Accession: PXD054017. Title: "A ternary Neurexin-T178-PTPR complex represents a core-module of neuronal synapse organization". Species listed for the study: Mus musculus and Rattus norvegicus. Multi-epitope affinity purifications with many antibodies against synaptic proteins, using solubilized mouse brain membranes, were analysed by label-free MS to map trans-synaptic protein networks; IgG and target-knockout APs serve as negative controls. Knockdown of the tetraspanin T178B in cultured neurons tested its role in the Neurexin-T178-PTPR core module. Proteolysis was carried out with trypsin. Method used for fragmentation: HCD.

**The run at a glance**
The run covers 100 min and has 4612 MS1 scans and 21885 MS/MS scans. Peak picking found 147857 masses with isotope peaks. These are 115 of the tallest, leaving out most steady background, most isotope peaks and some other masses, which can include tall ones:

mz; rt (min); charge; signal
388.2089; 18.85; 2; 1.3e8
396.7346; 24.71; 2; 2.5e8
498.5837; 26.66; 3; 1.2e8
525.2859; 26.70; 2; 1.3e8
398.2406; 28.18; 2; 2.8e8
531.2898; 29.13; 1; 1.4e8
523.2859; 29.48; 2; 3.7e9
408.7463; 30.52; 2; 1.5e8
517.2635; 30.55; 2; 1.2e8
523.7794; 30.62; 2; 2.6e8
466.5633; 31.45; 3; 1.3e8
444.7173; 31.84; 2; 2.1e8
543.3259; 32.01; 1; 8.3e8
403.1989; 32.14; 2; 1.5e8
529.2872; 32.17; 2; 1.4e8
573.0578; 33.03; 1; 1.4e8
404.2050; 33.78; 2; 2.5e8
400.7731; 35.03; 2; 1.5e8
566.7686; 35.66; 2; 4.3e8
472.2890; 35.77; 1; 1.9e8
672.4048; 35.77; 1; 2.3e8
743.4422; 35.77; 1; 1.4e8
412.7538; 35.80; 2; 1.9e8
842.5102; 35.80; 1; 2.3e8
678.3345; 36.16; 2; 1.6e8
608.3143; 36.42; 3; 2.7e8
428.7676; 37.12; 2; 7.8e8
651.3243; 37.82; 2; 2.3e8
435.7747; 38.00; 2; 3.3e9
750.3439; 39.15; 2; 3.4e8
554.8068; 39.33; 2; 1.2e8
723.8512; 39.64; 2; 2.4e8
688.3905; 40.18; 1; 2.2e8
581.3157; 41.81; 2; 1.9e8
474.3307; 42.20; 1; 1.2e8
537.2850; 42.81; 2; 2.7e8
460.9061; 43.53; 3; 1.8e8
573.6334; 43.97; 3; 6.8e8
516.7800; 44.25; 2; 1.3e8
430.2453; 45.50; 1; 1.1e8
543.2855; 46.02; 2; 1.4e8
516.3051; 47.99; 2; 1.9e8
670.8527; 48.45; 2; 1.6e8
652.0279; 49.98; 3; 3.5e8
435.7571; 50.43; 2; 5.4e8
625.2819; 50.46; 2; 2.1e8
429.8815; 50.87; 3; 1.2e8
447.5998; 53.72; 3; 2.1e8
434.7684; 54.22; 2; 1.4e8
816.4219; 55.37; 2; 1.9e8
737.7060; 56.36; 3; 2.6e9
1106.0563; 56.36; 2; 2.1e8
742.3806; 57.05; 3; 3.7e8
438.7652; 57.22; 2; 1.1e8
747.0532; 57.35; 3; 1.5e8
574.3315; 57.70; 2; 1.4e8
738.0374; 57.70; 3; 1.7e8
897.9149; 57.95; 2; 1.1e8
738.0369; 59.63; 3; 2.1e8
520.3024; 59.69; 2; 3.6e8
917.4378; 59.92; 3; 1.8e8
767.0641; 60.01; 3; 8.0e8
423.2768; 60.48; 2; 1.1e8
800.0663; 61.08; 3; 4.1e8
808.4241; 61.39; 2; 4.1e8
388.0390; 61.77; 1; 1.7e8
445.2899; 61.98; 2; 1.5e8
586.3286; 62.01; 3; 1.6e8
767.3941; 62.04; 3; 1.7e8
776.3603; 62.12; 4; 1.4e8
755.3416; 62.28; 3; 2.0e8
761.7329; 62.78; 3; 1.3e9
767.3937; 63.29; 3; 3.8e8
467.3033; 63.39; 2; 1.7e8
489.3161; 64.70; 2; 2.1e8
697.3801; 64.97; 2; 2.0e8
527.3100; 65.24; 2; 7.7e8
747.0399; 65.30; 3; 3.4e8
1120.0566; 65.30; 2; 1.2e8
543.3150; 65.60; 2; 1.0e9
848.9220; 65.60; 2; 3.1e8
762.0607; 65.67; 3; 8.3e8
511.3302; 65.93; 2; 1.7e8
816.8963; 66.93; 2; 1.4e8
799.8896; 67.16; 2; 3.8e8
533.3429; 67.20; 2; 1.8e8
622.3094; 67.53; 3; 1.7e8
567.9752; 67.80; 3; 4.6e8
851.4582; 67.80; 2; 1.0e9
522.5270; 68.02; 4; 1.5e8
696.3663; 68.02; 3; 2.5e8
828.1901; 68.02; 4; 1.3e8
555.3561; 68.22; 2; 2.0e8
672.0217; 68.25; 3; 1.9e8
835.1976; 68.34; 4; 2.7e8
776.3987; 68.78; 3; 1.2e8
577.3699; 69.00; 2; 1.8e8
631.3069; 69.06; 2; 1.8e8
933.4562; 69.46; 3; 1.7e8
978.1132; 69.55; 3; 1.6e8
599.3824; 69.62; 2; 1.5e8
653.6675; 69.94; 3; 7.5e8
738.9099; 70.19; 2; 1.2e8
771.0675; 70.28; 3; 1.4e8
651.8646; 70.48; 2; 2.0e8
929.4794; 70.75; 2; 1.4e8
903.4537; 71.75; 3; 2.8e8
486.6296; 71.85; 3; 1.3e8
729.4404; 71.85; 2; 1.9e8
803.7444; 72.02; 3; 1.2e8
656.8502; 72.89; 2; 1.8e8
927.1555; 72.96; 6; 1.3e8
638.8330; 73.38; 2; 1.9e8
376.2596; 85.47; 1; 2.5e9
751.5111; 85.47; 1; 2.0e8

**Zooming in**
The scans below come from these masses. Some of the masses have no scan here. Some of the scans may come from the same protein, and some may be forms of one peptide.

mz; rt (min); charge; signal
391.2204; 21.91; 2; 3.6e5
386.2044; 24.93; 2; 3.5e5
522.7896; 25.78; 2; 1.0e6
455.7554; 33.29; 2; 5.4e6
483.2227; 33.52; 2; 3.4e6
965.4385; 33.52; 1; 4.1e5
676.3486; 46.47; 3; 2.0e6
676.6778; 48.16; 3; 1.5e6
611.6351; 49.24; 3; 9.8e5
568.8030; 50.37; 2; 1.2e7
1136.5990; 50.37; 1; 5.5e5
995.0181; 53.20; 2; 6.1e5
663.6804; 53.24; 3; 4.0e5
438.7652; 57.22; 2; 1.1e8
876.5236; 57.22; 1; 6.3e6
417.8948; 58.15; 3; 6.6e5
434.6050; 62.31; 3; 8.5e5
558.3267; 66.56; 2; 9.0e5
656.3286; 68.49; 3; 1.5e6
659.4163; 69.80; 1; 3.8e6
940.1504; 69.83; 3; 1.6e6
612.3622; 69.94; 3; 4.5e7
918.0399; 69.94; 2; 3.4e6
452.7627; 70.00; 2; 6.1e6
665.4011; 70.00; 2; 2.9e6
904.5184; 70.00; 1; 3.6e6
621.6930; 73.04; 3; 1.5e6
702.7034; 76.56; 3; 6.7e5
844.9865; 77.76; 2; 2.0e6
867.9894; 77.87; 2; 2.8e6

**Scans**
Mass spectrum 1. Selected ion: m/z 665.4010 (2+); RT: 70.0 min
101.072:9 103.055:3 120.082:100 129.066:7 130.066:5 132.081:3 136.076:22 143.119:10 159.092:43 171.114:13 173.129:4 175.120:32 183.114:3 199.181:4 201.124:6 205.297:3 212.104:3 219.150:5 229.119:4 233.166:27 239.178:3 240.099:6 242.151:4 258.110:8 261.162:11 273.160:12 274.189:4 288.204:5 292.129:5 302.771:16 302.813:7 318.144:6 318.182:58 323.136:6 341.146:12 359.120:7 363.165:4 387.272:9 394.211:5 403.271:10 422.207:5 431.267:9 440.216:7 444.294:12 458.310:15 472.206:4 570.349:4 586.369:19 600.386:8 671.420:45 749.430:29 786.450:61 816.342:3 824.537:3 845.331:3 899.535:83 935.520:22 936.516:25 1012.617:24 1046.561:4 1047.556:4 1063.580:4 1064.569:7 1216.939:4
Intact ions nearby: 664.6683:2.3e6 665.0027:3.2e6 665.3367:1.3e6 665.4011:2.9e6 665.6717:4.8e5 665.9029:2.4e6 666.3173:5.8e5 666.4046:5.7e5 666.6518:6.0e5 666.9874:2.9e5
Annotated peaks: 120.082: immonium F; 143.119: a2; 171.114: b2; 175.120: y1; 201.124: int(ID-CO); 229.119: int(ID); 233.166: int(LF-CO); 261.162: int(LF); 288.204: y2; 318.182: b3; 387.272: y3; 403.271: a4; 431.267: b4; 444.294: y4; 600.386: y5; 671.420: y6; 786.450: y7; 899.535: y8; 1012.617: y9
Candidates, best first:
  GLFIIDAK(+27.99)GVLR (confidence 0.90)
Source protein: Peroxiredoxin-2 (Prdx2, Q61171, Mus musculus)

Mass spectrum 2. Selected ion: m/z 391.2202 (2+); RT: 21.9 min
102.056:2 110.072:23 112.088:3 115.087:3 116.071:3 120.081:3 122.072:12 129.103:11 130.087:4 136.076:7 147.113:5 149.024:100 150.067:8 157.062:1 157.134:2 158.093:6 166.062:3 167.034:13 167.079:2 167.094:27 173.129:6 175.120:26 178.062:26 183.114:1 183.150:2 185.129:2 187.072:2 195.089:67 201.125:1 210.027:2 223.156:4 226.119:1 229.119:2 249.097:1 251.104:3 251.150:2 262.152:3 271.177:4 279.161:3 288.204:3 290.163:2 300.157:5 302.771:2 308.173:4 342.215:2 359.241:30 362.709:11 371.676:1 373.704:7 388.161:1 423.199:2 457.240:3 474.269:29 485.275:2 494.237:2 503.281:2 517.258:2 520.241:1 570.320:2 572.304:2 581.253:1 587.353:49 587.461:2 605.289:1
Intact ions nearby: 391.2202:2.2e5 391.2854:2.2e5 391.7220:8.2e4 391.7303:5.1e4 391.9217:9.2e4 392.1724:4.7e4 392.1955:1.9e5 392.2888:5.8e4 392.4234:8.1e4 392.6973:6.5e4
Annotated peaks: 110.072: immonium H; 112.088: immonium R-NH3; 157.134: int(AL-CO); 158.093: y1-NH3; 167.094: a2; 175.120: y1; 185.129: int(AL); 187.072: int(DA); 195.089: b2; 201.125: int(ID-CO); 223.156: int(HI-CO); 229.119: int(ID); 251.150: int(HI); 271.177: y2-NH3; 288.204: y2; 290.163: b3-H2O; 300.157: int(IDA); 308.173: b3; 342.215: y3-NH3; 359.241: y3; 362.709: y6²⁺; 423.199: b4; 457.240: y4-NH3; 474.269: y4; 494.237: b5; 587.353: y5
Candidates, best first:
  GHIDALR (confidence 0.99)
Source protein: Mitochondrial ribosomal protein S30 (Mrps30, A0A8I6AUY4, Rattus norvegicus)

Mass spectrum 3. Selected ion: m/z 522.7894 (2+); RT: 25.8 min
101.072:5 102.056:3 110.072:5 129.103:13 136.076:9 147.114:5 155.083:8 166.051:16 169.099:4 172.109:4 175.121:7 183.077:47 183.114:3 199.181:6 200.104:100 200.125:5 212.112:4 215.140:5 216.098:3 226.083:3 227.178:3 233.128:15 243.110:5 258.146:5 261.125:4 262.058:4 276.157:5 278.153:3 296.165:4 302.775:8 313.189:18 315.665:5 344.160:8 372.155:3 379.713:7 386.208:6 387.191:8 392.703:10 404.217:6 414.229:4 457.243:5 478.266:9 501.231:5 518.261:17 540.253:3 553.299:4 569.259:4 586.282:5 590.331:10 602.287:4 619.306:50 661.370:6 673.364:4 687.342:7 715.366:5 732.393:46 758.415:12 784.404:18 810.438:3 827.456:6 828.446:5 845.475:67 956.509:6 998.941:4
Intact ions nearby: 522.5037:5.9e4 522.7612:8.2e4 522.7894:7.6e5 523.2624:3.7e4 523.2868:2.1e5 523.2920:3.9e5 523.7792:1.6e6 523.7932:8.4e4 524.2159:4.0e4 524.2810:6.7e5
Annotated peaks: 101.072: immonium Q; 102.056: immonium E; 129.103: y1-H2O; 147.114: y1; 172.109: a2; 183.077: b2-NH3; 199.181: int(LL-CO); 200.104: b2; 215.140: int(LT); 216.098: int(TN); 227.178: int(LL); 243.110: int(NQ); 258.146: y2-H2O; 276.157: y2; 296.165: b3-NH3; 313.189: b3; 344.160: int(TNQ); 372.155: int(NQE); 386.208: y3-H2O; 387.191: y3-NH3; 404.217: y3; 457.243: int(LTNQ); 478.266: y8-H2O²⁺; 501.231: y4-NH3; 518.261: y4; 602.287: y5-NH3; 619.306: y5; 715.366: y6-NH3; 732.393: y6; 828.446: y7-NH3; 845.475: y7; 956.509: y8-NH3
Candidates, best first:
  AQLLTNQEK (confidence 0.99)
Source protein: Mitochondrial ribosomal protein S30 (Mrps30, A0A8I6AUY4, Rattus norvegicus)

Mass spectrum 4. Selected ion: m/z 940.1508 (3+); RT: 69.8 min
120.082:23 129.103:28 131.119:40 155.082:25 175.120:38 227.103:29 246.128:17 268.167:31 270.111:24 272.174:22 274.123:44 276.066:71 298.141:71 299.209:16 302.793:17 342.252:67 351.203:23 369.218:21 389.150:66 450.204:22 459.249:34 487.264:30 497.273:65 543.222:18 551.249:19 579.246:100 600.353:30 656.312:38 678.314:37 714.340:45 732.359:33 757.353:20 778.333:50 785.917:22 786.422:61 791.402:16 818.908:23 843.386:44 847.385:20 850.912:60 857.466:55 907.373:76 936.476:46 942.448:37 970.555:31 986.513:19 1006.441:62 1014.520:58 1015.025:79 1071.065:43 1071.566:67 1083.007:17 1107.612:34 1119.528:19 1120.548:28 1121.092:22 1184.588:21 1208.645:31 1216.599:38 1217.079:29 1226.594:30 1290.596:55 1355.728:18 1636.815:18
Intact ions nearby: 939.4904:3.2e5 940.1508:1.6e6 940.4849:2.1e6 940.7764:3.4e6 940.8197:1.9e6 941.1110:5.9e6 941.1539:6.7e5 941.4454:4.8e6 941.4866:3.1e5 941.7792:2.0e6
Annotated peaks: 120.082: immonium F; 175.120: y1; 272.174: y2; 299.209: b3; 450.204: b4; 487.264: y4; 551.249: a5; 579.246: b5; 600.353: y5; 678.314: b6; 732.359: b14²⁺; 785.917: y13²⁺; 786.422: y6; 791.402: b7; 857.466: y7; 936.476: y16²⁺; 970.555: y8; 1014.520: y18²⁺; 1015.025: y18²⁺ 13C; 1071.065: y19²⁺; 1071.566: y19²⁺ 13C; 1107.612: y9; 1208.645: y10; 1355.728: y11
Candidates, best first:
  KLGC(+47.98)EVLGVSVDSQFTHLAWINTPR (confidence 0.85)
  none of these (confidence 0.15)
Source protein: Peroxiredoxin-2 (Prdx2, Q61171, Mus musculus)

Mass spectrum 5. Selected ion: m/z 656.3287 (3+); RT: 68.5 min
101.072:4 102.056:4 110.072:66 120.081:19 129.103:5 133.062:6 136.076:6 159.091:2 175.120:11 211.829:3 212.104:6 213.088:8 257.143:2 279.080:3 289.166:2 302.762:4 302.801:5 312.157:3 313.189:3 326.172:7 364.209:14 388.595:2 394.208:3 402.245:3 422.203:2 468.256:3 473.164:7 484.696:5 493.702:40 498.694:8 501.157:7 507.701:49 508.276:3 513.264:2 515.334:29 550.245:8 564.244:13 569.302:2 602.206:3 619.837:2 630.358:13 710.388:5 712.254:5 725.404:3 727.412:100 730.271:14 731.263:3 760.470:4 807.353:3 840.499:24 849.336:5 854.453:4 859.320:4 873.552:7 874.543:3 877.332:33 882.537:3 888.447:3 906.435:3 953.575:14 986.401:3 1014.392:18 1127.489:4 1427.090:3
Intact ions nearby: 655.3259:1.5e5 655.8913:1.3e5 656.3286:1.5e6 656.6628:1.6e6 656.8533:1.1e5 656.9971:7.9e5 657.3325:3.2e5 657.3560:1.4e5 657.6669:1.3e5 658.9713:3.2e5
Annotated peaks: 101.072: immonium Q; 110.072: immonium H; 120.081: immonium F; 136.076: immonium Y; 175.120: y1; 213.088: int(PD); 279.080: a2; 289.166: y2; 326.172: int(LPD); 364.209: y6²⁺; 402.245: y3; 473.164: a4; 498.694: b8-H2O²⁺; 501.157: b4; 507.701: b8²⁺; 515.334: y4; 564.244: b9²⁺; 602.206: b5; 630.358: y5; 710.388: y6-NH3; 712.254: b6-H2O; 725.404: y12-NH3²⁺; 727.412: y6; 730.271: b6; 840.499: y7; 849.336: a7; 859.320: b7-H2O; 877.332: b7; 953.575: y8; 986.401: a8; 1014.392: b8; 1127.489: b9
Candidates, best first:
  C(+39.99)YGHTQFHLLPDILNR (confidence 0.70)
  none of these (confidence 0.30)
Source protein: Mitochondrial ribosomal protein S30 (Mrps30, A0A8I6AUY4, Rattus norvegicus), if the peptide is right

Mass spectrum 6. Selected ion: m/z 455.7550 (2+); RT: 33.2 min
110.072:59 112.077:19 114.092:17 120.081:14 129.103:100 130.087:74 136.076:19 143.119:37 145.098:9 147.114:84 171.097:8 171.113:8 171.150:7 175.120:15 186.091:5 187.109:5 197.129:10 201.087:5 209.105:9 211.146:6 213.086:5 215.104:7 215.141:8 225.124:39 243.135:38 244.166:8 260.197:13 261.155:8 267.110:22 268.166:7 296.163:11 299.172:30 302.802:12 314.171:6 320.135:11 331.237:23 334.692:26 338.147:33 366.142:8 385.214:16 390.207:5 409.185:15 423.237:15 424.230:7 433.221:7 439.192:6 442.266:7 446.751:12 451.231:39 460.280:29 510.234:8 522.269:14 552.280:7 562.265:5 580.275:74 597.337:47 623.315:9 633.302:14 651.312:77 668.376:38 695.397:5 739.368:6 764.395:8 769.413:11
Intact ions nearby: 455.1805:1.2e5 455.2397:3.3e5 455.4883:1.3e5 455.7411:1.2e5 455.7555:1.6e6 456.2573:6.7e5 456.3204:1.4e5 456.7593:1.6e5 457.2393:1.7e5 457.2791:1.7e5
Annotated peaks: 110.072: immonium H; 129.103: y1-H2O; 130.087: y1-NH3; 147.114: y1; 201.087: b2; 260.197: y2; 267.110: int(HE); 296.163: b3-H2O; 299.172: y5²⁺; 314.171: b3; 320.135: int(HEA-H2O); 331.237: y3; 338.147: int(HEA); 423.237: a4; 433.221: b4-H2O; 442.266: y4-H2O; 446.751: prec-H2O²⁺; 451.231: b4; 460.280: y4; 552.280: a5; 562.265: b5-H2O; 580.275: b5; 597.337: y5; 623.315: a6; 633.302: b6-H2O; 651.312: b6; 764.395: b7
Candidates, best first:
  EALHEALK (confidence 0.60)
  EALHELAK (confidence 0.15)
  none of these (confidence 0.25)
The order of two neighbouring residues is in doubt.

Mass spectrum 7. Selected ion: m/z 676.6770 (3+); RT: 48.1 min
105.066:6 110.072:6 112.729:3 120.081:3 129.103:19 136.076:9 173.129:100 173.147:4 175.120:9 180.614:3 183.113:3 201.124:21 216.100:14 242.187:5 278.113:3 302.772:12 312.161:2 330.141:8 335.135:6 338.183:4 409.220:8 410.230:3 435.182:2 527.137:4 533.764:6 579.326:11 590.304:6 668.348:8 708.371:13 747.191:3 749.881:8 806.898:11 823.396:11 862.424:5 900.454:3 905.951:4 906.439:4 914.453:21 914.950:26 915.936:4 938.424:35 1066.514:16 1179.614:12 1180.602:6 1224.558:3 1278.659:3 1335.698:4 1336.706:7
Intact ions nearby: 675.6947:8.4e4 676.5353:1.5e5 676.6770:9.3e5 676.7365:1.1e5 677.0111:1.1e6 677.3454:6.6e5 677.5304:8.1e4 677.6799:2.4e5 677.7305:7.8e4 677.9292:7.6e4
Annotated peaks: 136.076: immonium Y; 173.129: a2; 175.120: y1; 183.113: b2-H2O; 201.124: b2; 216.100: int(SQ); 242.187: int(LK); 278.113: int(NY); 330.141: int(SQN); 335.135: int(NYG); 338.183: y2; 409.220: y3; 533.764: y9²⁺; 579.326: y5; 590.304: y10²⁺; 668.348: y12²⁺; 708.371: y6; 749.881: y13²⁺; 806.898: y14²⁺; 823.396: y7; 862.424: y15-NH3²⁺; 914.453: y16²⁺; 914.950: y16²⁺ 13C; 938.424: y8; 1066.514: y9; 1179.614: y10; 1278.659: y11; 1335.698: y12; 1336.706: y12 13C
Candidates, best first:
  SLSQNYGVLKN(+0.98)DEGIAYR (confidence 0.99)
Source protein: Peroxiredoxin-2 (Prdx2, Q61171, Mus musculus)

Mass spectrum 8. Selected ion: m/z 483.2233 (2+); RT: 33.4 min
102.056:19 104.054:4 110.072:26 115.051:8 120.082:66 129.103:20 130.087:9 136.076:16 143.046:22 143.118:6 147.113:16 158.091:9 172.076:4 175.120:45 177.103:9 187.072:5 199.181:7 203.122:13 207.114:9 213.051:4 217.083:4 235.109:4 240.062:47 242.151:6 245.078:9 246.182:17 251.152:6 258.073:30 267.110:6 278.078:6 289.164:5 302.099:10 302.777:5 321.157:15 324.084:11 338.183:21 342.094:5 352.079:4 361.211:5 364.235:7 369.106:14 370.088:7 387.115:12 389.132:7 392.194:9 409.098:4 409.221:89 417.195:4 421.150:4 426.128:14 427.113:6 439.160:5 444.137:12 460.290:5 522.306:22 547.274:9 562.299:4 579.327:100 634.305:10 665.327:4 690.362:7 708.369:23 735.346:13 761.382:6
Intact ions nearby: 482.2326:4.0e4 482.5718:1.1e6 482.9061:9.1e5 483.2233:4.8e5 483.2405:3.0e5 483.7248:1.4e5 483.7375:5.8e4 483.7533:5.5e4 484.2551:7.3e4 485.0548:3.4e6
Against scan 7, this peptide measures about 1062.58 Da lighter. The peaks in common include that scan's y1, y2, y3, y5 and y6.
Annotated peaks: 102.056: immonium E; 115.051: a1; 136.076: immonium Y; 143.046: b1; 158.091: y1-NH3; 175.120: y1; 187.072: int(EG); 207.114: int(AY-CO); 217.083: int(DE-CO); 235.109: int(AY); 240.062: b2-H2O; 242.151: int(GIA); 245.078: int(DE); 258.073: b2; 302.099: int(DEG); 321.157: y2-NH3; 338.183: y2; 369.106: b3-H2O; 370.088: b3-NH3; 387.115: b3; 392.194: y3-NH3; 409.221: y3; 426.128: b4-H2O; 427.113: b4-NH3; 444.137: b4; 522.306: y4; 562.299: y5-NH3; 579.327: y5; 690.362: y6-H2O; 708.369: y6
Candidates, best first:
  (+27.99)-NDEGIAYR (confidence 0.85)
  none of these (confidence 0.15)
Source protein: Peroxiredoxin-2 (Prdx2, Q61171, Mus musculus)

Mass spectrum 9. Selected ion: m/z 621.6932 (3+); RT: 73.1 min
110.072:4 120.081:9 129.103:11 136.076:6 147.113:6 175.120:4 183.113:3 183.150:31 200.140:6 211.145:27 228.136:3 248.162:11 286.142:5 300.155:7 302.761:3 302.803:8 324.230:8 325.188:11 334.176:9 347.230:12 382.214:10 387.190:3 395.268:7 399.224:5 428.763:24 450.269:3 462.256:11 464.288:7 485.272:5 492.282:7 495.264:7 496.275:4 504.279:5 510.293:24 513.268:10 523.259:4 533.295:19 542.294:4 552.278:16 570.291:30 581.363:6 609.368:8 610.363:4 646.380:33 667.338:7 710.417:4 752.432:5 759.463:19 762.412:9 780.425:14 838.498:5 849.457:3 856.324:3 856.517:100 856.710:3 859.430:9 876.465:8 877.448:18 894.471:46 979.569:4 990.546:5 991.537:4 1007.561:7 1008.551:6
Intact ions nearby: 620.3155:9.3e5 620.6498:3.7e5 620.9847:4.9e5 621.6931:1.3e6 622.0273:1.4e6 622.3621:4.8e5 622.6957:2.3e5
Annotated peaks: 129.103: a1; 147.113: y1; 183.150: int(PL-CO); 200.140: int(LN-CO); 211.145: int(PL); 228.136: int(LN); 248.162: y2; 286.142: b2; 300.155: int(LAD); 324.230: int(IPL); 325.188: int(PLN); 334.176: b7²⁺; 347.230: y3; 387.190: int(ADVT); 395.268: int(PLLA); 399.224: int(LADV); 428.763: y8²⁺; 462.256: y4; 485.272: a5; 495.264: b5-H2O; 504.279: b10²⁺; 510.293: int(PLLAD); 513.268: b5; 533.295: y5; 542.294: a6; 552.278: b6-H2O; 570.291: b6; 646.380: y6; 667.338: b7; 752.432: a8; 759.463: y7; 762.412: b8-H2O; 780.425: b8; 838.498: y8-H2O; 856.517: y8; 876.465: b9-H2O; 877.448: b9-NH3; 894.471: b9; 1007.561: b10
Candidates, best first:
  (+27.99)-KEGGLGPLNIPLLADVTK (confidence 0.75)
  none of these (confidence 0.25)
Source protein: Peroxiredoxin-2 (Prdx2, Q61171, Mus musculus), if the peptide is right

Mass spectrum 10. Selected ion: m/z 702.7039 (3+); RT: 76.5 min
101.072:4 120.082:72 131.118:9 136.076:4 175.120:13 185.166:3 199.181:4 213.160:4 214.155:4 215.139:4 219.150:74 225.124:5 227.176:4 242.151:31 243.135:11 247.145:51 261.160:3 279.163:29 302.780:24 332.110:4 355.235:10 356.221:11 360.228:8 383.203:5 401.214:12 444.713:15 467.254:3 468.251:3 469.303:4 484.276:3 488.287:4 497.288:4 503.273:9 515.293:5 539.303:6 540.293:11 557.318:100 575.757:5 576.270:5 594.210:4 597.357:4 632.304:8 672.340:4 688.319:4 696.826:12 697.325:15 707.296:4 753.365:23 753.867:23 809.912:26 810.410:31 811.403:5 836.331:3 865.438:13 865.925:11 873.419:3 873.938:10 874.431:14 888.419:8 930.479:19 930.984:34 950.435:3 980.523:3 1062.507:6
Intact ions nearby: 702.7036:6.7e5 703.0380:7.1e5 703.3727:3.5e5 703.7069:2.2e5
Annotated peaks: 101.072: immonium Q; 120.082: immonium F; 175.120: y1; 185.166: int(VL-CO); 199.181: int(LL-CO); 213.160: int(VL); 214.155: int(LQ-CO); 215.139: int(LE-CO); 219.150: a2; 225.124: int(LE-H2O); 227.176: int(LL); 242.151: int(LQ); 243.135: int(LE); 247.145: b2; 261.160: int(LF); 279.163: y4²⁺; 332.110: int(DSE); 355.235: int(LQL); 356.221: int(LLE); 360.228: b3; 383.203: int(PRE); 444.713: y7²⁺; 469.303: int(LLEL); 484.276: int(QLLE); 488.287: b4; 539.303: y4-H2O; 540.293: y4-NH3; 557.318: y4; 575.757: y9²⁺; 632.304: y10²⁺; 672.340: y5; 688.319: y11-NH3²⁺; 696.826: y11²⁺; 697.325: y11²⁺ 13C; 753.365: y12²⁺; 753.867: y12²⁺ 13C; 809.912: y13²⁺; 810.410: y13²⁺ 13C; 873.938: y14²⁺; 888.419: y7; 930.479: y15²⁺; 930.984: y15²⁺ 13C
Candidates, best first:
  FVLQLLELFDSEDPRER (confidence 0.99)
Source protein: Serine/threonine-protein phosphatase 2A 56 kDa regulatory subunit gamma isoform (Ppp2r5c, Q60996, Mus musculus) (or a close relative)

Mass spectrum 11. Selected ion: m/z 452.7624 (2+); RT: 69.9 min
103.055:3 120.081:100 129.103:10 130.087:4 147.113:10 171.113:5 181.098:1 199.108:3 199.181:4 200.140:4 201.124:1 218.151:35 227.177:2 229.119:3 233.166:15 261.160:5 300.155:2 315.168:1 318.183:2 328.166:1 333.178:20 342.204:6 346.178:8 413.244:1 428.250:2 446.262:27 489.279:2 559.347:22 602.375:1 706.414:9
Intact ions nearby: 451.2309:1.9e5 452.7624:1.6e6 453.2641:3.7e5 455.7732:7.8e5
Annotated peaks: 120.081: immonium F; 129.103: y1-H2O; 130.087: y1-NH3; 147.113: y1; 171.113: a2; 181.098: b2-H2O; 199.108: b2; 199.181: int(II-CO); 200.140: y2-H2O; 201.124: y2-NH3; 218.151: y2; 227.177: int(II); 229.119: int(ID); 233.166: int(LF-CO); 261.160: int(LF); 300.155: int(IDA); 315.168: y3-H2O; 318.183: a3; 328.166: b3-H2O; 333.178: y3; 342.204: int(IID); 346.178: b3; 413.244: int(IIDA); 428.250: y4-H2O; 446.262: y4; 559.347: y5; 706.414: y6
Candidates, best first:
  (+27.99)-GLFIIDAK (confidence 0.85)
  none of these (confidence 0.15)
Source protein: Peroxiredoxin-2 (Prdx2, Q61171, Mus musculus)

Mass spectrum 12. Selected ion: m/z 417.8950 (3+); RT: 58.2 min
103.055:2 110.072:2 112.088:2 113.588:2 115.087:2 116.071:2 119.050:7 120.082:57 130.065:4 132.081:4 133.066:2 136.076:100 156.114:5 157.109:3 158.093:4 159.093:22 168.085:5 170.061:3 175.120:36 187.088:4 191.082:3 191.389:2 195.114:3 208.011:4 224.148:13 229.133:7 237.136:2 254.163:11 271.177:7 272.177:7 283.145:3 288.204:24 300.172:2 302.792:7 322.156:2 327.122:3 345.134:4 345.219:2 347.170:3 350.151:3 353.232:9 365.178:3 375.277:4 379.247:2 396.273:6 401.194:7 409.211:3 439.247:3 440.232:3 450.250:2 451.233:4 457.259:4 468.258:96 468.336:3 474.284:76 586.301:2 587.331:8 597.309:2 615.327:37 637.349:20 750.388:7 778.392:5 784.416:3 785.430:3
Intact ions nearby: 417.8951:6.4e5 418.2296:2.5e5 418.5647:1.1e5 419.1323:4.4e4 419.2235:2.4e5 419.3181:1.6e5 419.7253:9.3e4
Annotated peaks: 112.088: immonium R-NH3; 120.082: immonium F; 136.076: immonium Y; 157.109: y1-H2O; 158.093: y1-NH3; 159.093: immonium W; 175.120: y1; 229.133: y3-NH3²⁺; 237.136: b2-NH3; 254.163: b2; 271.177: y2-NH3; 272.177: int(WL-CO); 288.204: y2; 300.172: int(WL); 322.156: int(YW-CO); 350.151: int(YW); 353.232: b3; 450.250: b4-H2O; 451.233: b4-NH3; 457.259: y3-NH3; 468.258: b4; 474.284: y3; 587.331: a5; 615.327: b5; 637.349: y4; 778.392: b6; 784.416: y5
Candidates, best first:
  RPVDFYWLR (confidence 0.99)
Source protein: Mitochondrial ribosomal protein S30 (Mrps30, A0A8I6AUY4, Rattus norvegicus)

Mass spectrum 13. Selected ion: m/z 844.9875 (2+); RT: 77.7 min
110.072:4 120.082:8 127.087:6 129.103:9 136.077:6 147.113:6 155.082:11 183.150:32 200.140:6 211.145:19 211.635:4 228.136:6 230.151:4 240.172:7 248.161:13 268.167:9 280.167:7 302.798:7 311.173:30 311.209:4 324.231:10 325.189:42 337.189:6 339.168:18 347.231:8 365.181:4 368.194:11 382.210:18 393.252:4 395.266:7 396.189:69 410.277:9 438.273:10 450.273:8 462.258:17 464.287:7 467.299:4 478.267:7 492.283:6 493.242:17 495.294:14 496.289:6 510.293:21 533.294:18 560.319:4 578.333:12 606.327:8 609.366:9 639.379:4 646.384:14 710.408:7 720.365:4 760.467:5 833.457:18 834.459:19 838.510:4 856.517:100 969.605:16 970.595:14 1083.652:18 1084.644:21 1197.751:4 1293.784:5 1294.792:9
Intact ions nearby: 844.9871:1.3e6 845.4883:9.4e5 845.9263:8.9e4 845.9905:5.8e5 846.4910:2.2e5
Annotated peaks: 127.087: int(GP-CO); 129.103: y1-H2O; 147.113: y1; 155.082: int(GP); 183.150: int(PL-CO); 200.140: int(LN-CO); 211.145: int(PL); 228.136: int(LN); 230.151: y2-H2O; 248.161: y2; 268.167: int(LGP); 311.173: a4; 324.231: int(IPL); 325.189: int(PLN); 339.168: b4; 347.231: y3; 368.194: a5; 382.210: int(GPLN); 395.266: int(PLLA); 396.189: b5; 438.273: int(PLNI); 462.258: y4; 493.242: b6; 510.293: int(PLLAD); 533.294: y5; 578.333: a7; 606.327: b7; 609.366: int(PLLADV); 646.384: y6; 720.365: b8; 833.457: b9; 834.459: b9 13C; 838.510: y8-H2O; 856.517: y8; 969.605: y9; 1083.652: y10; 1293.784: y12
Candidates, best first:
  (-18.01)-EGGLGPLNIPLLADVTK (confidence 0.75)
  none of these (confidence 0.25)
Source protein: Peroxiredoxin-2 (Prdx2, Q61171, Mus musculus), if the peptide is right

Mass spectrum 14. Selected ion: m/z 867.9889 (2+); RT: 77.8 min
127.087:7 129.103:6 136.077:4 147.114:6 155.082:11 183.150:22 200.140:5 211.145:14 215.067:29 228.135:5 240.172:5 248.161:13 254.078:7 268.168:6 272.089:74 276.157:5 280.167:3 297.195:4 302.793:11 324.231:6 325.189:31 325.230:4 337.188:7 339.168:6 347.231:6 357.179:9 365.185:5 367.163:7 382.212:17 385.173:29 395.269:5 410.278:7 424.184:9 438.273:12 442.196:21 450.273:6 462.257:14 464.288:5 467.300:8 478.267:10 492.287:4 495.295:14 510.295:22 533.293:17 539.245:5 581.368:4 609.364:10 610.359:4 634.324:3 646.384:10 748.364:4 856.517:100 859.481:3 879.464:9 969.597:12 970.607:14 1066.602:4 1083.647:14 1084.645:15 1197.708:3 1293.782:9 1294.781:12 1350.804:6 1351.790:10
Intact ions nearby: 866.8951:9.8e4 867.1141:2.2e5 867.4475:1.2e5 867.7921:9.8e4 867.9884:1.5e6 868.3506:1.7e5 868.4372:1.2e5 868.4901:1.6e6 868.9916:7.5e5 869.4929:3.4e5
Annotated peaks: 127.087: int(GP-CO); 129.103: y1-H2O; 147.114: y1; 155.082: int(GP); 183.150: int(PL-CO); 200.140: int(LN-CO); 211.145: int(PL); 215.067: b2; 228.135: int(LN); 248.161: y2; 254.078: b3-H2O; 268.168: int(LGP); 272.089: b3; 324.231: int(IPL); 325.189: int(PLN); 347.231: y3; 357.179: a4; 367.163: b4-H2O; 382.212: int(GPLN); 385.173: b4; 395.269: int(PLLA); 424.184: b5-H2O; 438.273: int(PLNI); 442.196: b5; 462.257: y4; 510.295: int(PLLAD); 533.293: y5; 539.245: b6; 609.364: int(PLLADV); 634.324: b7-H2O; 646.384: y6; 748.364: b8-H2O; 856.517: y8; 859.481: prec-NH3²⁺; 879.464: b9; 969.597: y9; 970.607: y9 13C; 1083.647: y10; 1084.645: y10 13C; 1293.782: y12; 1294.781: y12 13C; 1350.804: y13
Candidates, best first:
  (+27.99)-EGGLGPLNIPLLADVTK (confidence 0.85)
  none of these (confidence 0.15)
Source protein: Peroxiredoxin-2 (Prdx2, Q61171, Mus musculus)

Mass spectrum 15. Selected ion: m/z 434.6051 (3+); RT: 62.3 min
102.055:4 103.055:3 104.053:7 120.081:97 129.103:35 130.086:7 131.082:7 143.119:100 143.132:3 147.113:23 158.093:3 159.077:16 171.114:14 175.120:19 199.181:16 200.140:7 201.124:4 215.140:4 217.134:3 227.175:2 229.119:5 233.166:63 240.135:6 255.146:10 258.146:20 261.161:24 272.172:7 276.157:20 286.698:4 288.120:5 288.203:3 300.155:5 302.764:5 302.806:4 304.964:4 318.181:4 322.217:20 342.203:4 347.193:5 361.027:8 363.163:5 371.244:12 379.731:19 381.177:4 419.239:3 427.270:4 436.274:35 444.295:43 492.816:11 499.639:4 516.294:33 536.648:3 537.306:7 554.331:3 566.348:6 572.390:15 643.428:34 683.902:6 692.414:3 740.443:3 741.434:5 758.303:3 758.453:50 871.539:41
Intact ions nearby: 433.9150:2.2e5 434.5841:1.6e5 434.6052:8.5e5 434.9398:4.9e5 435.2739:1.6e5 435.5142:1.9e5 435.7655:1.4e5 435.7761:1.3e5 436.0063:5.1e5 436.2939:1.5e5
Relative to scan 1, the neutral mass is about 27.99 Da lighter. The peaks in common include scan 1's b2, b3, y1, y2 and y4. Moved by the same mass: scan 1's y5 to 572.390, y6 to 643.428, y7 to 758.453, y8 to 871.539.
Annotated peaks: 120.081: immonium F; 143.119: a2; 158.093: y1-NH3; 171.114: b2; 175.120: y1; 199.181: int(II-CO); 200.140: int(AK); 201.124: int(ID-CO); 227.175: int(II); 229.119: int(ID); 233.166: int(LF-CO); 261.161: int(LF); 286.698: y5²⁺; 288.203: y2; 300.155: int(IDA); 318.181: b3; 322.217: y6²⁺; 342.203: int(IID); 379.731: y7²⁺; 427.270: y4-NH3; 436.274: y8²⁺; 444.295: y4; 492.816: y9²⁺; 566.348: y10²⁺; 572.390: y5; 643.428: y6; 740.443: y7-H2O; 741.434: y7-NH3; 758.453: y7; 871.539: y8
Candidates, best first:
  GLFIIDAKGVLR (confidence 0.99)
Source protein: Peroxiredoxin-2 (Prdx2, Q61171, Mus musculus)

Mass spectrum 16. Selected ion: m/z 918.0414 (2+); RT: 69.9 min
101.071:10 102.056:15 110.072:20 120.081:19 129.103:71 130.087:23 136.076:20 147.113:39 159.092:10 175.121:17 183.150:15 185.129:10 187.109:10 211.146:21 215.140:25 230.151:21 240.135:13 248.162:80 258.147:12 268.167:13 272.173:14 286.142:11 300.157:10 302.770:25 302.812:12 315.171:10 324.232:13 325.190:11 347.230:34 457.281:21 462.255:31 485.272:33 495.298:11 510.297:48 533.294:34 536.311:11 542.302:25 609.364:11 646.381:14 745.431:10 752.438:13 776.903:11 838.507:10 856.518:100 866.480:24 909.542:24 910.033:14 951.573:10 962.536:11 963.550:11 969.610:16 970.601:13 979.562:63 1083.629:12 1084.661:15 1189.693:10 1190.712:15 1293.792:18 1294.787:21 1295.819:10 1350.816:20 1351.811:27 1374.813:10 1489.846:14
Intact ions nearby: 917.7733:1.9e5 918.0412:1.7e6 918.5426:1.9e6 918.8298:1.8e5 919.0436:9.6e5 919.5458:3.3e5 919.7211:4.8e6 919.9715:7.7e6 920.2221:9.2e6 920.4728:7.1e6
Compared with scan 14, this peptide measures about 100.11 Da heavier. The peaks in common include scan 14's y4, y5, y6, y8, y9, y10, y12 and y13. Shifted by that mass: scan 14's b2 to 315.171 (b3 here), b4 to 485.272 (b5 here), b5 to 542.302 (b6 here), b9 to 979.562 (b10 here).
Annotated peaks: 102.056: immonium E; 129.103: y1-H2O; 130.087: y1-NH3; 147.113: y1; 183.150: int(PL-CO); 185.129: int(LA); 211.146: int(PL); 230.151: a2; 240.135: b2-H2O; 248.162: y2; 258.147: b2; 268.167: int(LGP); 286.142: int(ADV); 300.157: int(LAD); 315.171: b3; 324.232: int(IPL); 325.190: int(PLN); 347.230: y3; 457.281: a5; 462.255: y4; 485.272: b5; 510.297: int(PLLAD); 533.294: y5; 542.302: b6; 609.364: int(PLLADV); 646.381: y6; 752.438: b8; 838.507: y8-H2O; 856.518: y8; 866.480: b9; 909.542: prec-NH3²⁺; 951.573: y9-H2O; 962.536: b10-NH3; 969.610: y9; 979.562: b10; 1083.629: y10; 1189.693: b12; 1293.792: y12; 1294.787: y12 13C; 1350.816: y13; 1351.811: y13 13C
Candidates, best first:
  KEGGLGPLNIPLLADVTK (confidence 0.99)
Source protein: Peroxiredoxin-2 (Prdx2, Q61171, Mus musculus)

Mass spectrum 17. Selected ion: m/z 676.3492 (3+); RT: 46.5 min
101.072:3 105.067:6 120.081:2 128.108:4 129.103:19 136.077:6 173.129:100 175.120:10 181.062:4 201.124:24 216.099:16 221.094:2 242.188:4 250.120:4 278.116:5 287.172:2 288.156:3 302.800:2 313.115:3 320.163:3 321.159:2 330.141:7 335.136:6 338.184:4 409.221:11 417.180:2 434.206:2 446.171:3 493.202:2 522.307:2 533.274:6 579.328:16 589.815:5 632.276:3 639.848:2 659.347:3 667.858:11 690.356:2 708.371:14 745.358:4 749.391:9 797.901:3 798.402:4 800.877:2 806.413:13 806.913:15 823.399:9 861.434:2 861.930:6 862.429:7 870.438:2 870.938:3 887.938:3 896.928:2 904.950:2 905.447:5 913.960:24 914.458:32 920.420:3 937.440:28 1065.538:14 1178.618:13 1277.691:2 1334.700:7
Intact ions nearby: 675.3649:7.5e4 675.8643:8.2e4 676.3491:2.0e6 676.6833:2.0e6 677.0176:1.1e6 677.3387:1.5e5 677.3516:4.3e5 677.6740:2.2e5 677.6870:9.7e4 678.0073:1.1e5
Against scan 7, this peptide measures about 0.98 Da lighter. The peaks in common include that scan's b2, y1, y2, y3, y5, y6 and y7. Shifted by that mass, divided by the ion's charge: that scan's y8 to 937.440, y9 to 1065.538, y9²⁺ to 533.274, y10 to 1178.618, y10²⁺ to 589.815.
Annotated peaks: 101.072: immonium Q; 136.077: immonium Y; 173.129: a2; 175.120: y1; 201.124: b2; 216.099: int(SQ); 221.094: int(YG); 242.188: int(LK); 250.120: int(NY-CO); 278.116: int(NY); 288.156: b3; 320.163: int(YGV); 321.159: y2-NH3; 330.141: int(SQN); 335.136: int(NYG); 338.184: y2; 409.221: y3; 434.206: int(NYGV); 522.307: y4; 533.274: y9²⁺; 579.328: y5; 589.815: y10²⁺; 659.347: y12-NH3²⁺; 667.858: y12²⁺; 690.356: y6-H2O; 708.371: y6; 749.391: y13²⁺; 797.901: y14-NH3²⁺; 798.402: y14-NH3²⁺ 13C; 806.413: y14²⁺; 806.913: y14²⁺ 13C; 823.399: y7; 861.434: y15-H2O²⁺; 861.930: y15-NH3²⁺; 862.429: y15-NH3²⁺ 13C; 870.438: y15²⁺; 870.938: y15²⁺ 13C; 904.950: y16-H2O²⁺; 905.447: y16-NH3²⁺; 913.960: y16²⁺; 914.458: y16²⁺ 13C; 920.420: y8-NH3; 937.440: y8; 1065.538: y9; 1178.618: y10; 1277.691: y11
Candidates, best first:
  SLSQNYGVLKNDEGIAYR (confidence 0.99)
Source protein: Peroxiredoxin-2 (Prdx2, Q61171, Mus musculus)

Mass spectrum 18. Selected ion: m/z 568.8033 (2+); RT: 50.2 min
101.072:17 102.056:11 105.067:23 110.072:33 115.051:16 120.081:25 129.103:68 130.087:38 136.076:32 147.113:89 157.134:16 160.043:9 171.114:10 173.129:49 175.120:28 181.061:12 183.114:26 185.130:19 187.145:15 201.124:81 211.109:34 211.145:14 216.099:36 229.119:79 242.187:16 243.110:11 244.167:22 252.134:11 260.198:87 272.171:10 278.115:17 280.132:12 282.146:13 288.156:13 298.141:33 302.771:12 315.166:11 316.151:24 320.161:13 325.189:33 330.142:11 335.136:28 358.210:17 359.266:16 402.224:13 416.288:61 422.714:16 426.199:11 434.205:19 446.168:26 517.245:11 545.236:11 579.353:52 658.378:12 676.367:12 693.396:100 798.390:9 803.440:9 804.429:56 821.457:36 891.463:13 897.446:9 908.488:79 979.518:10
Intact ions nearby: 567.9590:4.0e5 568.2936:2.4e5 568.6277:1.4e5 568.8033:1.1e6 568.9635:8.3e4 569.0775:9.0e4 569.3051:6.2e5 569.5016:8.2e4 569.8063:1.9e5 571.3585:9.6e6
Annotated peaks: 101.072: immonium Q; 129.103: y1-H2O; 130.087: y1-NH3; 136.076: immonium Y; 147.113: y1; 201.124: a2; 211.109: b2-H2O; 216.099: int(SQ); 229.119: b2; 242.187: y2-H2O; 243.110: int(QN); 260.198: y2; 278.115: int(NY); 288.156: a3; 298.141: b3-H2O; 316.151: b3; 320.161: int(YGV); 330.142: int(SQN); 335.136: int(NYG); 359.266: y3; 416.288: y4; 426.199: b4-H2O; 434.205: int(NYGV); 579.353: y5; 676.367: y6-NH3; 693.396: y6; 804.429: y7-NH3; 821.457: y7; 891.463: y8-NH3; 908.488: y8
Candidates, best first:
  (+27.99)-SLSQNYGVLK (confidence 0.90)
Source protein: Peroxiredoxin-2 (Prdx2, Q61171, Mus musculus)

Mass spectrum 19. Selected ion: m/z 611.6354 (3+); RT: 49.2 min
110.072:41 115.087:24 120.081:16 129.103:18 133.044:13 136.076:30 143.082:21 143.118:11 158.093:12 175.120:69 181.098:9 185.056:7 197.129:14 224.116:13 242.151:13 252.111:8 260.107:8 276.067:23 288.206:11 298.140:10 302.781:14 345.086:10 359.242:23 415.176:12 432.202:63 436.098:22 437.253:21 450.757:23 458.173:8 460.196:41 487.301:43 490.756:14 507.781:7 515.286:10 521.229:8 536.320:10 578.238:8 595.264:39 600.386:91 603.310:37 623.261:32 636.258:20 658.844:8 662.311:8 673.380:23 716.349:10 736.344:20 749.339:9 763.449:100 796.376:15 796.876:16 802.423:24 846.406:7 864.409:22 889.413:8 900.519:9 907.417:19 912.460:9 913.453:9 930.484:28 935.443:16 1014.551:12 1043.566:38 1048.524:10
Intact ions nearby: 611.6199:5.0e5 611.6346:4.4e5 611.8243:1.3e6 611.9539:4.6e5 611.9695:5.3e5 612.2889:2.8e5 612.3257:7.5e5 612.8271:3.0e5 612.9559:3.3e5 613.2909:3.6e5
Annotated peaks: 110.072: immonium H; 115.087: a2; 133.044: immonium C(cam); 136.076: immonium Y; 143.082: b2; 158.093: y1-NH3; 175.120: y1; 242.151: b3; 436.098: int(C(+57.02)DC(+57.02)); 437.253: y3; 536.320: y4; 658.844: y10²⁺; 673.380: y5; 796.376: y12²⁺; 796.876: y12²⁺ 13C; 802.423: y6; 913.453: y7-NH3; 930.484: y7; 1043.566: y8
Candidates, best first:
  AAVC(+57.02)DC(+57.02)ILQEHVYVR (confidence 0.99)
Source protein: Mitochondrial ribosomal protein S30 (Mrps30, A0A8I6AUY4, Rattus norvegicus)
Apparently also in the isolation window: KGTDIM(+15.99)YTGTLDC(+57.02)WR, 3+, precursor 611.62. Ions: 515.286: b5; 521.229: y3; 636.258: y4; 749.339: y5; 907.417: y7

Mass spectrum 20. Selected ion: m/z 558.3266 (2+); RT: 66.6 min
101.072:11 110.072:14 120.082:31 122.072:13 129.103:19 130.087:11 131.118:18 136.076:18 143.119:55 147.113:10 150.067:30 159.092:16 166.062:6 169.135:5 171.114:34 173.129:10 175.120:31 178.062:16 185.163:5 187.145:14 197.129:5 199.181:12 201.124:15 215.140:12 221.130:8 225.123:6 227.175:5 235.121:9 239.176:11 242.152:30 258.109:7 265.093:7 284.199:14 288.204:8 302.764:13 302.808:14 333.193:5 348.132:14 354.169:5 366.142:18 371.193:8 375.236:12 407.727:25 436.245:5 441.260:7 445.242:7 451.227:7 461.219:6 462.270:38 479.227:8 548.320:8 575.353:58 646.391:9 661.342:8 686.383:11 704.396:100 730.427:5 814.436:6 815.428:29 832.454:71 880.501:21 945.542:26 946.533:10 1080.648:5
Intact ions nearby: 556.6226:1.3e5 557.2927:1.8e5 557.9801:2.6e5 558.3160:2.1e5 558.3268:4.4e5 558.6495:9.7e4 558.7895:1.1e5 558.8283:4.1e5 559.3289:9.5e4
Annotated peaks: 101.072: immonium Q; 143.119: a2; 171.114: b2; 173.129: int(LS-CO); 175.120: y1; 199.181: int(LL-CO); 201.124: int(LS); 227.175: int(LL); 242.152: int(LQ); 258.109: int(QE); 284.199: b3; 288.204: y2; 371.193: int(LQE); 375.236: y3; 407.727: y7-H2O²⁺; 445.242: y4-NH3; 462.270: y4; 575.353: y5; 686.383: y6-H2O; 704.396: y6; 815.428: y7-NH3; 832.454: y7; 945.542: y8
Candidates, best first:
  GLLQELSSIR (confidence 0.99)
Source protein: 5-hydroxytryptamine receptor 3A (Htr3a, P23979, Mus musculus)

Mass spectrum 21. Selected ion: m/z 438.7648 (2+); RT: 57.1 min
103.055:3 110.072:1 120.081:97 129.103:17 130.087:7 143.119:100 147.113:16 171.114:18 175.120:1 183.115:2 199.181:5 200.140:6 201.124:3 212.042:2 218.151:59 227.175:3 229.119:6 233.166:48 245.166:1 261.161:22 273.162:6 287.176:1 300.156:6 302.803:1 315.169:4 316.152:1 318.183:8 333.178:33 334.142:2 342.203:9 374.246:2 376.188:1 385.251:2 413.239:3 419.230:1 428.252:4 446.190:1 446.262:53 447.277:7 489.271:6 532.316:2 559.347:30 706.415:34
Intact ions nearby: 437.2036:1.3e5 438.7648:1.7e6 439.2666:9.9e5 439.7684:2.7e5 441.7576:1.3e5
Against scan 11, the neutral mass is about 28.00 Da lighter. Shared peaks include that scan's y1, y2, y3, y4, y5 and y6. Shifted by that mass: scan 11's b2 to 171.114, b3 to 318.183.
Annotated peaks: 120.081: immonium F; 129.103: y1-H2O; 130.087: y1-NH3; 143.119: a2; 147.113: y1; 171.114: b2; 199.181: int(II-CO); 200.140: y2-H2O; 201.124: y2-NH3; 218.151: y2; 227.175: int(II); 229.119: int(ID); 233.166: int(LF-CO); 261.161: int(LF); 300.156: int(IDA); 315.169: y3-H2O; 316.152: y3-NH3; 318.183: b3; 333.178: y3; 342.203: int(IID); 374.246: int(LFI); 413.239: int(IIDA); 428.252: y4-H2O; 446.262: y4; 489.271: int(FIID); 559.347: y5; 706.415: y6
Candidates, best first:
  GLFIIDAK (confidence 0.99)
Source protein: Peroxiredoxin-2 (Prdx2, Q61171, Mus musculus)

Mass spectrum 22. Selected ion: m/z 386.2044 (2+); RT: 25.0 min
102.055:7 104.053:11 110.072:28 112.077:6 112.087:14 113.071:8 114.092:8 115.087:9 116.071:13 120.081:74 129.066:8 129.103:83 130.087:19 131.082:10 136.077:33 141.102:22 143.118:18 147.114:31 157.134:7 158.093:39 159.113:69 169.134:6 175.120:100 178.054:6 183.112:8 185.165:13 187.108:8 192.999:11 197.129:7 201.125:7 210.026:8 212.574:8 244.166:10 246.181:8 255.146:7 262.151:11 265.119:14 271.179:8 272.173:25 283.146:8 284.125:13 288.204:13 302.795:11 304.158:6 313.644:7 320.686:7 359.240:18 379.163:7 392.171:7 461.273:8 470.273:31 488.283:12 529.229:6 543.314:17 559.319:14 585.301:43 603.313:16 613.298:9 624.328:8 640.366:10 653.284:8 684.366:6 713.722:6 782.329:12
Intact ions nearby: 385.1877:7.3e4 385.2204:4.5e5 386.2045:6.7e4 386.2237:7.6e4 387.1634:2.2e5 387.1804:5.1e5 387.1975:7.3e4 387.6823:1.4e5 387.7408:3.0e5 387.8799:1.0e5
Annotated peaks: 102.055: immonium E; 112.087: immonium R-NH3; 158.093: y1-NH3; 159.113: a2; 175.120: y1; 187.108: b2; 271.179: y2-NH3; 284.125: b3; 288.204: y2; 359.240: y3; 470.273: y4-H2O; 488.283: y4; 585.301: y5; 684.366: y6
Candidates, best first:
  SVD(-18.01)EALR (confidence 0.85)
  none of these (confidence 0.15)
Source protein: Peroxiredoxin-2 (Prdx2, Q61171, Mus musculus) (or a close relative)

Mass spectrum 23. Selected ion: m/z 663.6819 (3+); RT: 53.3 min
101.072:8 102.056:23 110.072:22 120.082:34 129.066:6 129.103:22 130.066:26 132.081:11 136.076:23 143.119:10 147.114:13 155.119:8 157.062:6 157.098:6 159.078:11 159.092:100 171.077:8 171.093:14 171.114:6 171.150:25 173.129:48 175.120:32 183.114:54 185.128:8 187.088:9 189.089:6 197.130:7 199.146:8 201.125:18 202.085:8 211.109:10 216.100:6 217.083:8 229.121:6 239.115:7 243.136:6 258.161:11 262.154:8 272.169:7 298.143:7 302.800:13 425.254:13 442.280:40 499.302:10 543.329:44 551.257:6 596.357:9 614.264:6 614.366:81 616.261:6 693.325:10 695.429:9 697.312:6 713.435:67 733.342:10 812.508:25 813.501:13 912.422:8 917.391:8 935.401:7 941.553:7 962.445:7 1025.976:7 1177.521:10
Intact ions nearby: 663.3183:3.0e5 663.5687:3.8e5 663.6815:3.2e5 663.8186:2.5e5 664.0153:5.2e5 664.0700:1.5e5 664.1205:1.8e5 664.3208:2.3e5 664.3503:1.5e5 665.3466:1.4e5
Annotated peaks: 102.056: immonium E; 159.078: b2; 175.120: y1; 272.169: y5²⁺; 425.254: y4-NH3; 442.280: y4; 543.329: y5; 596.357: y6-H2O; 614.366: y6; 616.261: b7-H2O; 695.429: y7-H2O; 713.435: y7; 733.342: b8; 812.508: y8; 917.391: b10-H2O; 935.401: b10; 941.553: y9; 1177.521: b12
Candidates, best first:
  ASTSGTEVSDLEVVATPVAR (confidence 0.99)
Source protein: Mitochondrial ribosomal protein S30 (Mrps30, A0A8I6AUY4, Rattus norvegicus)

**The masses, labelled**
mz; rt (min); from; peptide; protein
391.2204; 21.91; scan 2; GHIDALR; Mrps30
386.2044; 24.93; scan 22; SVD(-18.01)EALR; Prdx2 (or a close relative)
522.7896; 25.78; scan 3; AQLLTNQEK; Mrps30
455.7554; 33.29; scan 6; EALHEALK (uncertain); -
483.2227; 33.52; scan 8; (+27.99)-NDEGIAYR; Prdx2
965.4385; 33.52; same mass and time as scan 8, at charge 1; (+27.99)-NDEGIAYR; Prdx2
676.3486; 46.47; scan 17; SLSQNYGVLKNDEGIAYR; Prdx2
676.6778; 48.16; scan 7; SLSQNYGVLKN(+0.98)DEGIAYR; Prdx2
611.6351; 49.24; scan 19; AAVC(+57.02)DC(+57.02)ILQEHVYVR; Mrps30
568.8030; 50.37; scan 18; (+27.99)-SLSQNYGVLK; Prdx2
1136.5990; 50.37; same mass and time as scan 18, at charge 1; (+27.99)-SLSQNYGVLK; Prdx2
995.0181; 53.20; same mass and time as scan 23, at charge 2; ASTSGTEVSDLEVVATPVAR; Mrps30
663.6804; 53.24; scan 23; ASTSGTEVSDLEVVATPVAR; Mrps30
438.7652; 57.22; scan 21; GLFIIDAK; Prdx2
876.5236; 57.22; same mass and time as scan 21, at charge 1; GLFIIDAK; Prdx2
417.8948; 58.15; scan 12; RPVDFYWLR; Mrps30
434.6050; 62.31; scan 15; GLFIIDAKGVLR; Prdx2
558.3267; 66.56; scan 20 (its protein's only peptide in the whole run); GLLQELSSIR; Htr3a (rests on one peptide)
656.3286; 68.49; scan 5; C(+39.99)YGHTQFHLLPDILNR (uncertain); Mrps30, if the peptide is right
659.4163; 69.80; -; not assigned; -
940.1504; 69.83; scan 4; KLGC(+47.98)EVLGVSVDSQFTHLAWINTPR; Prdx2
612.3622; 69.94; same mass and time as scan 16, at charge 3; KEGGLGPLNIPLLADVTK; Prdx2
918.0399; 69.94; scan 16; KEGGLGPLNIPLLADVTK; Prdx2
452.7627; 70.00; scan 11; (+27.99)-GLFIIDAK; Prdx2
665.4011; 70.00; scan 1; GLFIIDAK(+27.99)GVLR; Prdx2
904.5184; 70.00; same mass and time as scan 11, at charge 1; (+27.99)-GLFIIDAK; Prdx2
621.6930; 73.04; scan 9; (+27.99)-KEGGLGPLNIPLLADVTK (uncertain); Prdx2, if the peptide is right
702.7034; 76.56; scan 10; FVLQLLELFDSEDPRER; Ppp2r5c (or a close relative)
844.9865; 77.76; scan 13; (-18.01)-EGGLGPLNIPLLADVTK (uncertain); Prdx2, if the peptide is right
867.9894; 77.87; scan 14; (+27.99)-EGGLGPLNIPLLADVTK; Prdx2

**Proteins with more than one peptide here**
- Scans 1, 4, 7, 8, 11, 14, 15, 16, 17, 18, 21 and 22: 9 peptides of Peroxiredoxin-2 (Prdx2, Q61171, Mus musculus). These scans cover residues 67-139 and 151-157 of its 198 residues. 1 of the peptides could also come from a close relative. Scans 9 and 13 may belong here too.
- Scans 2, 3, 12, 19 and 23: 5 peptides of Mitochondrial ribosomal protein S30 (Mrps30, A0A8I6AUY4, Rattus norvegicus). These scans cover residues 24-43, 136-150, 196-204, 216-222 and 453-461 of its 467 residues. Scan 5 may belong here too.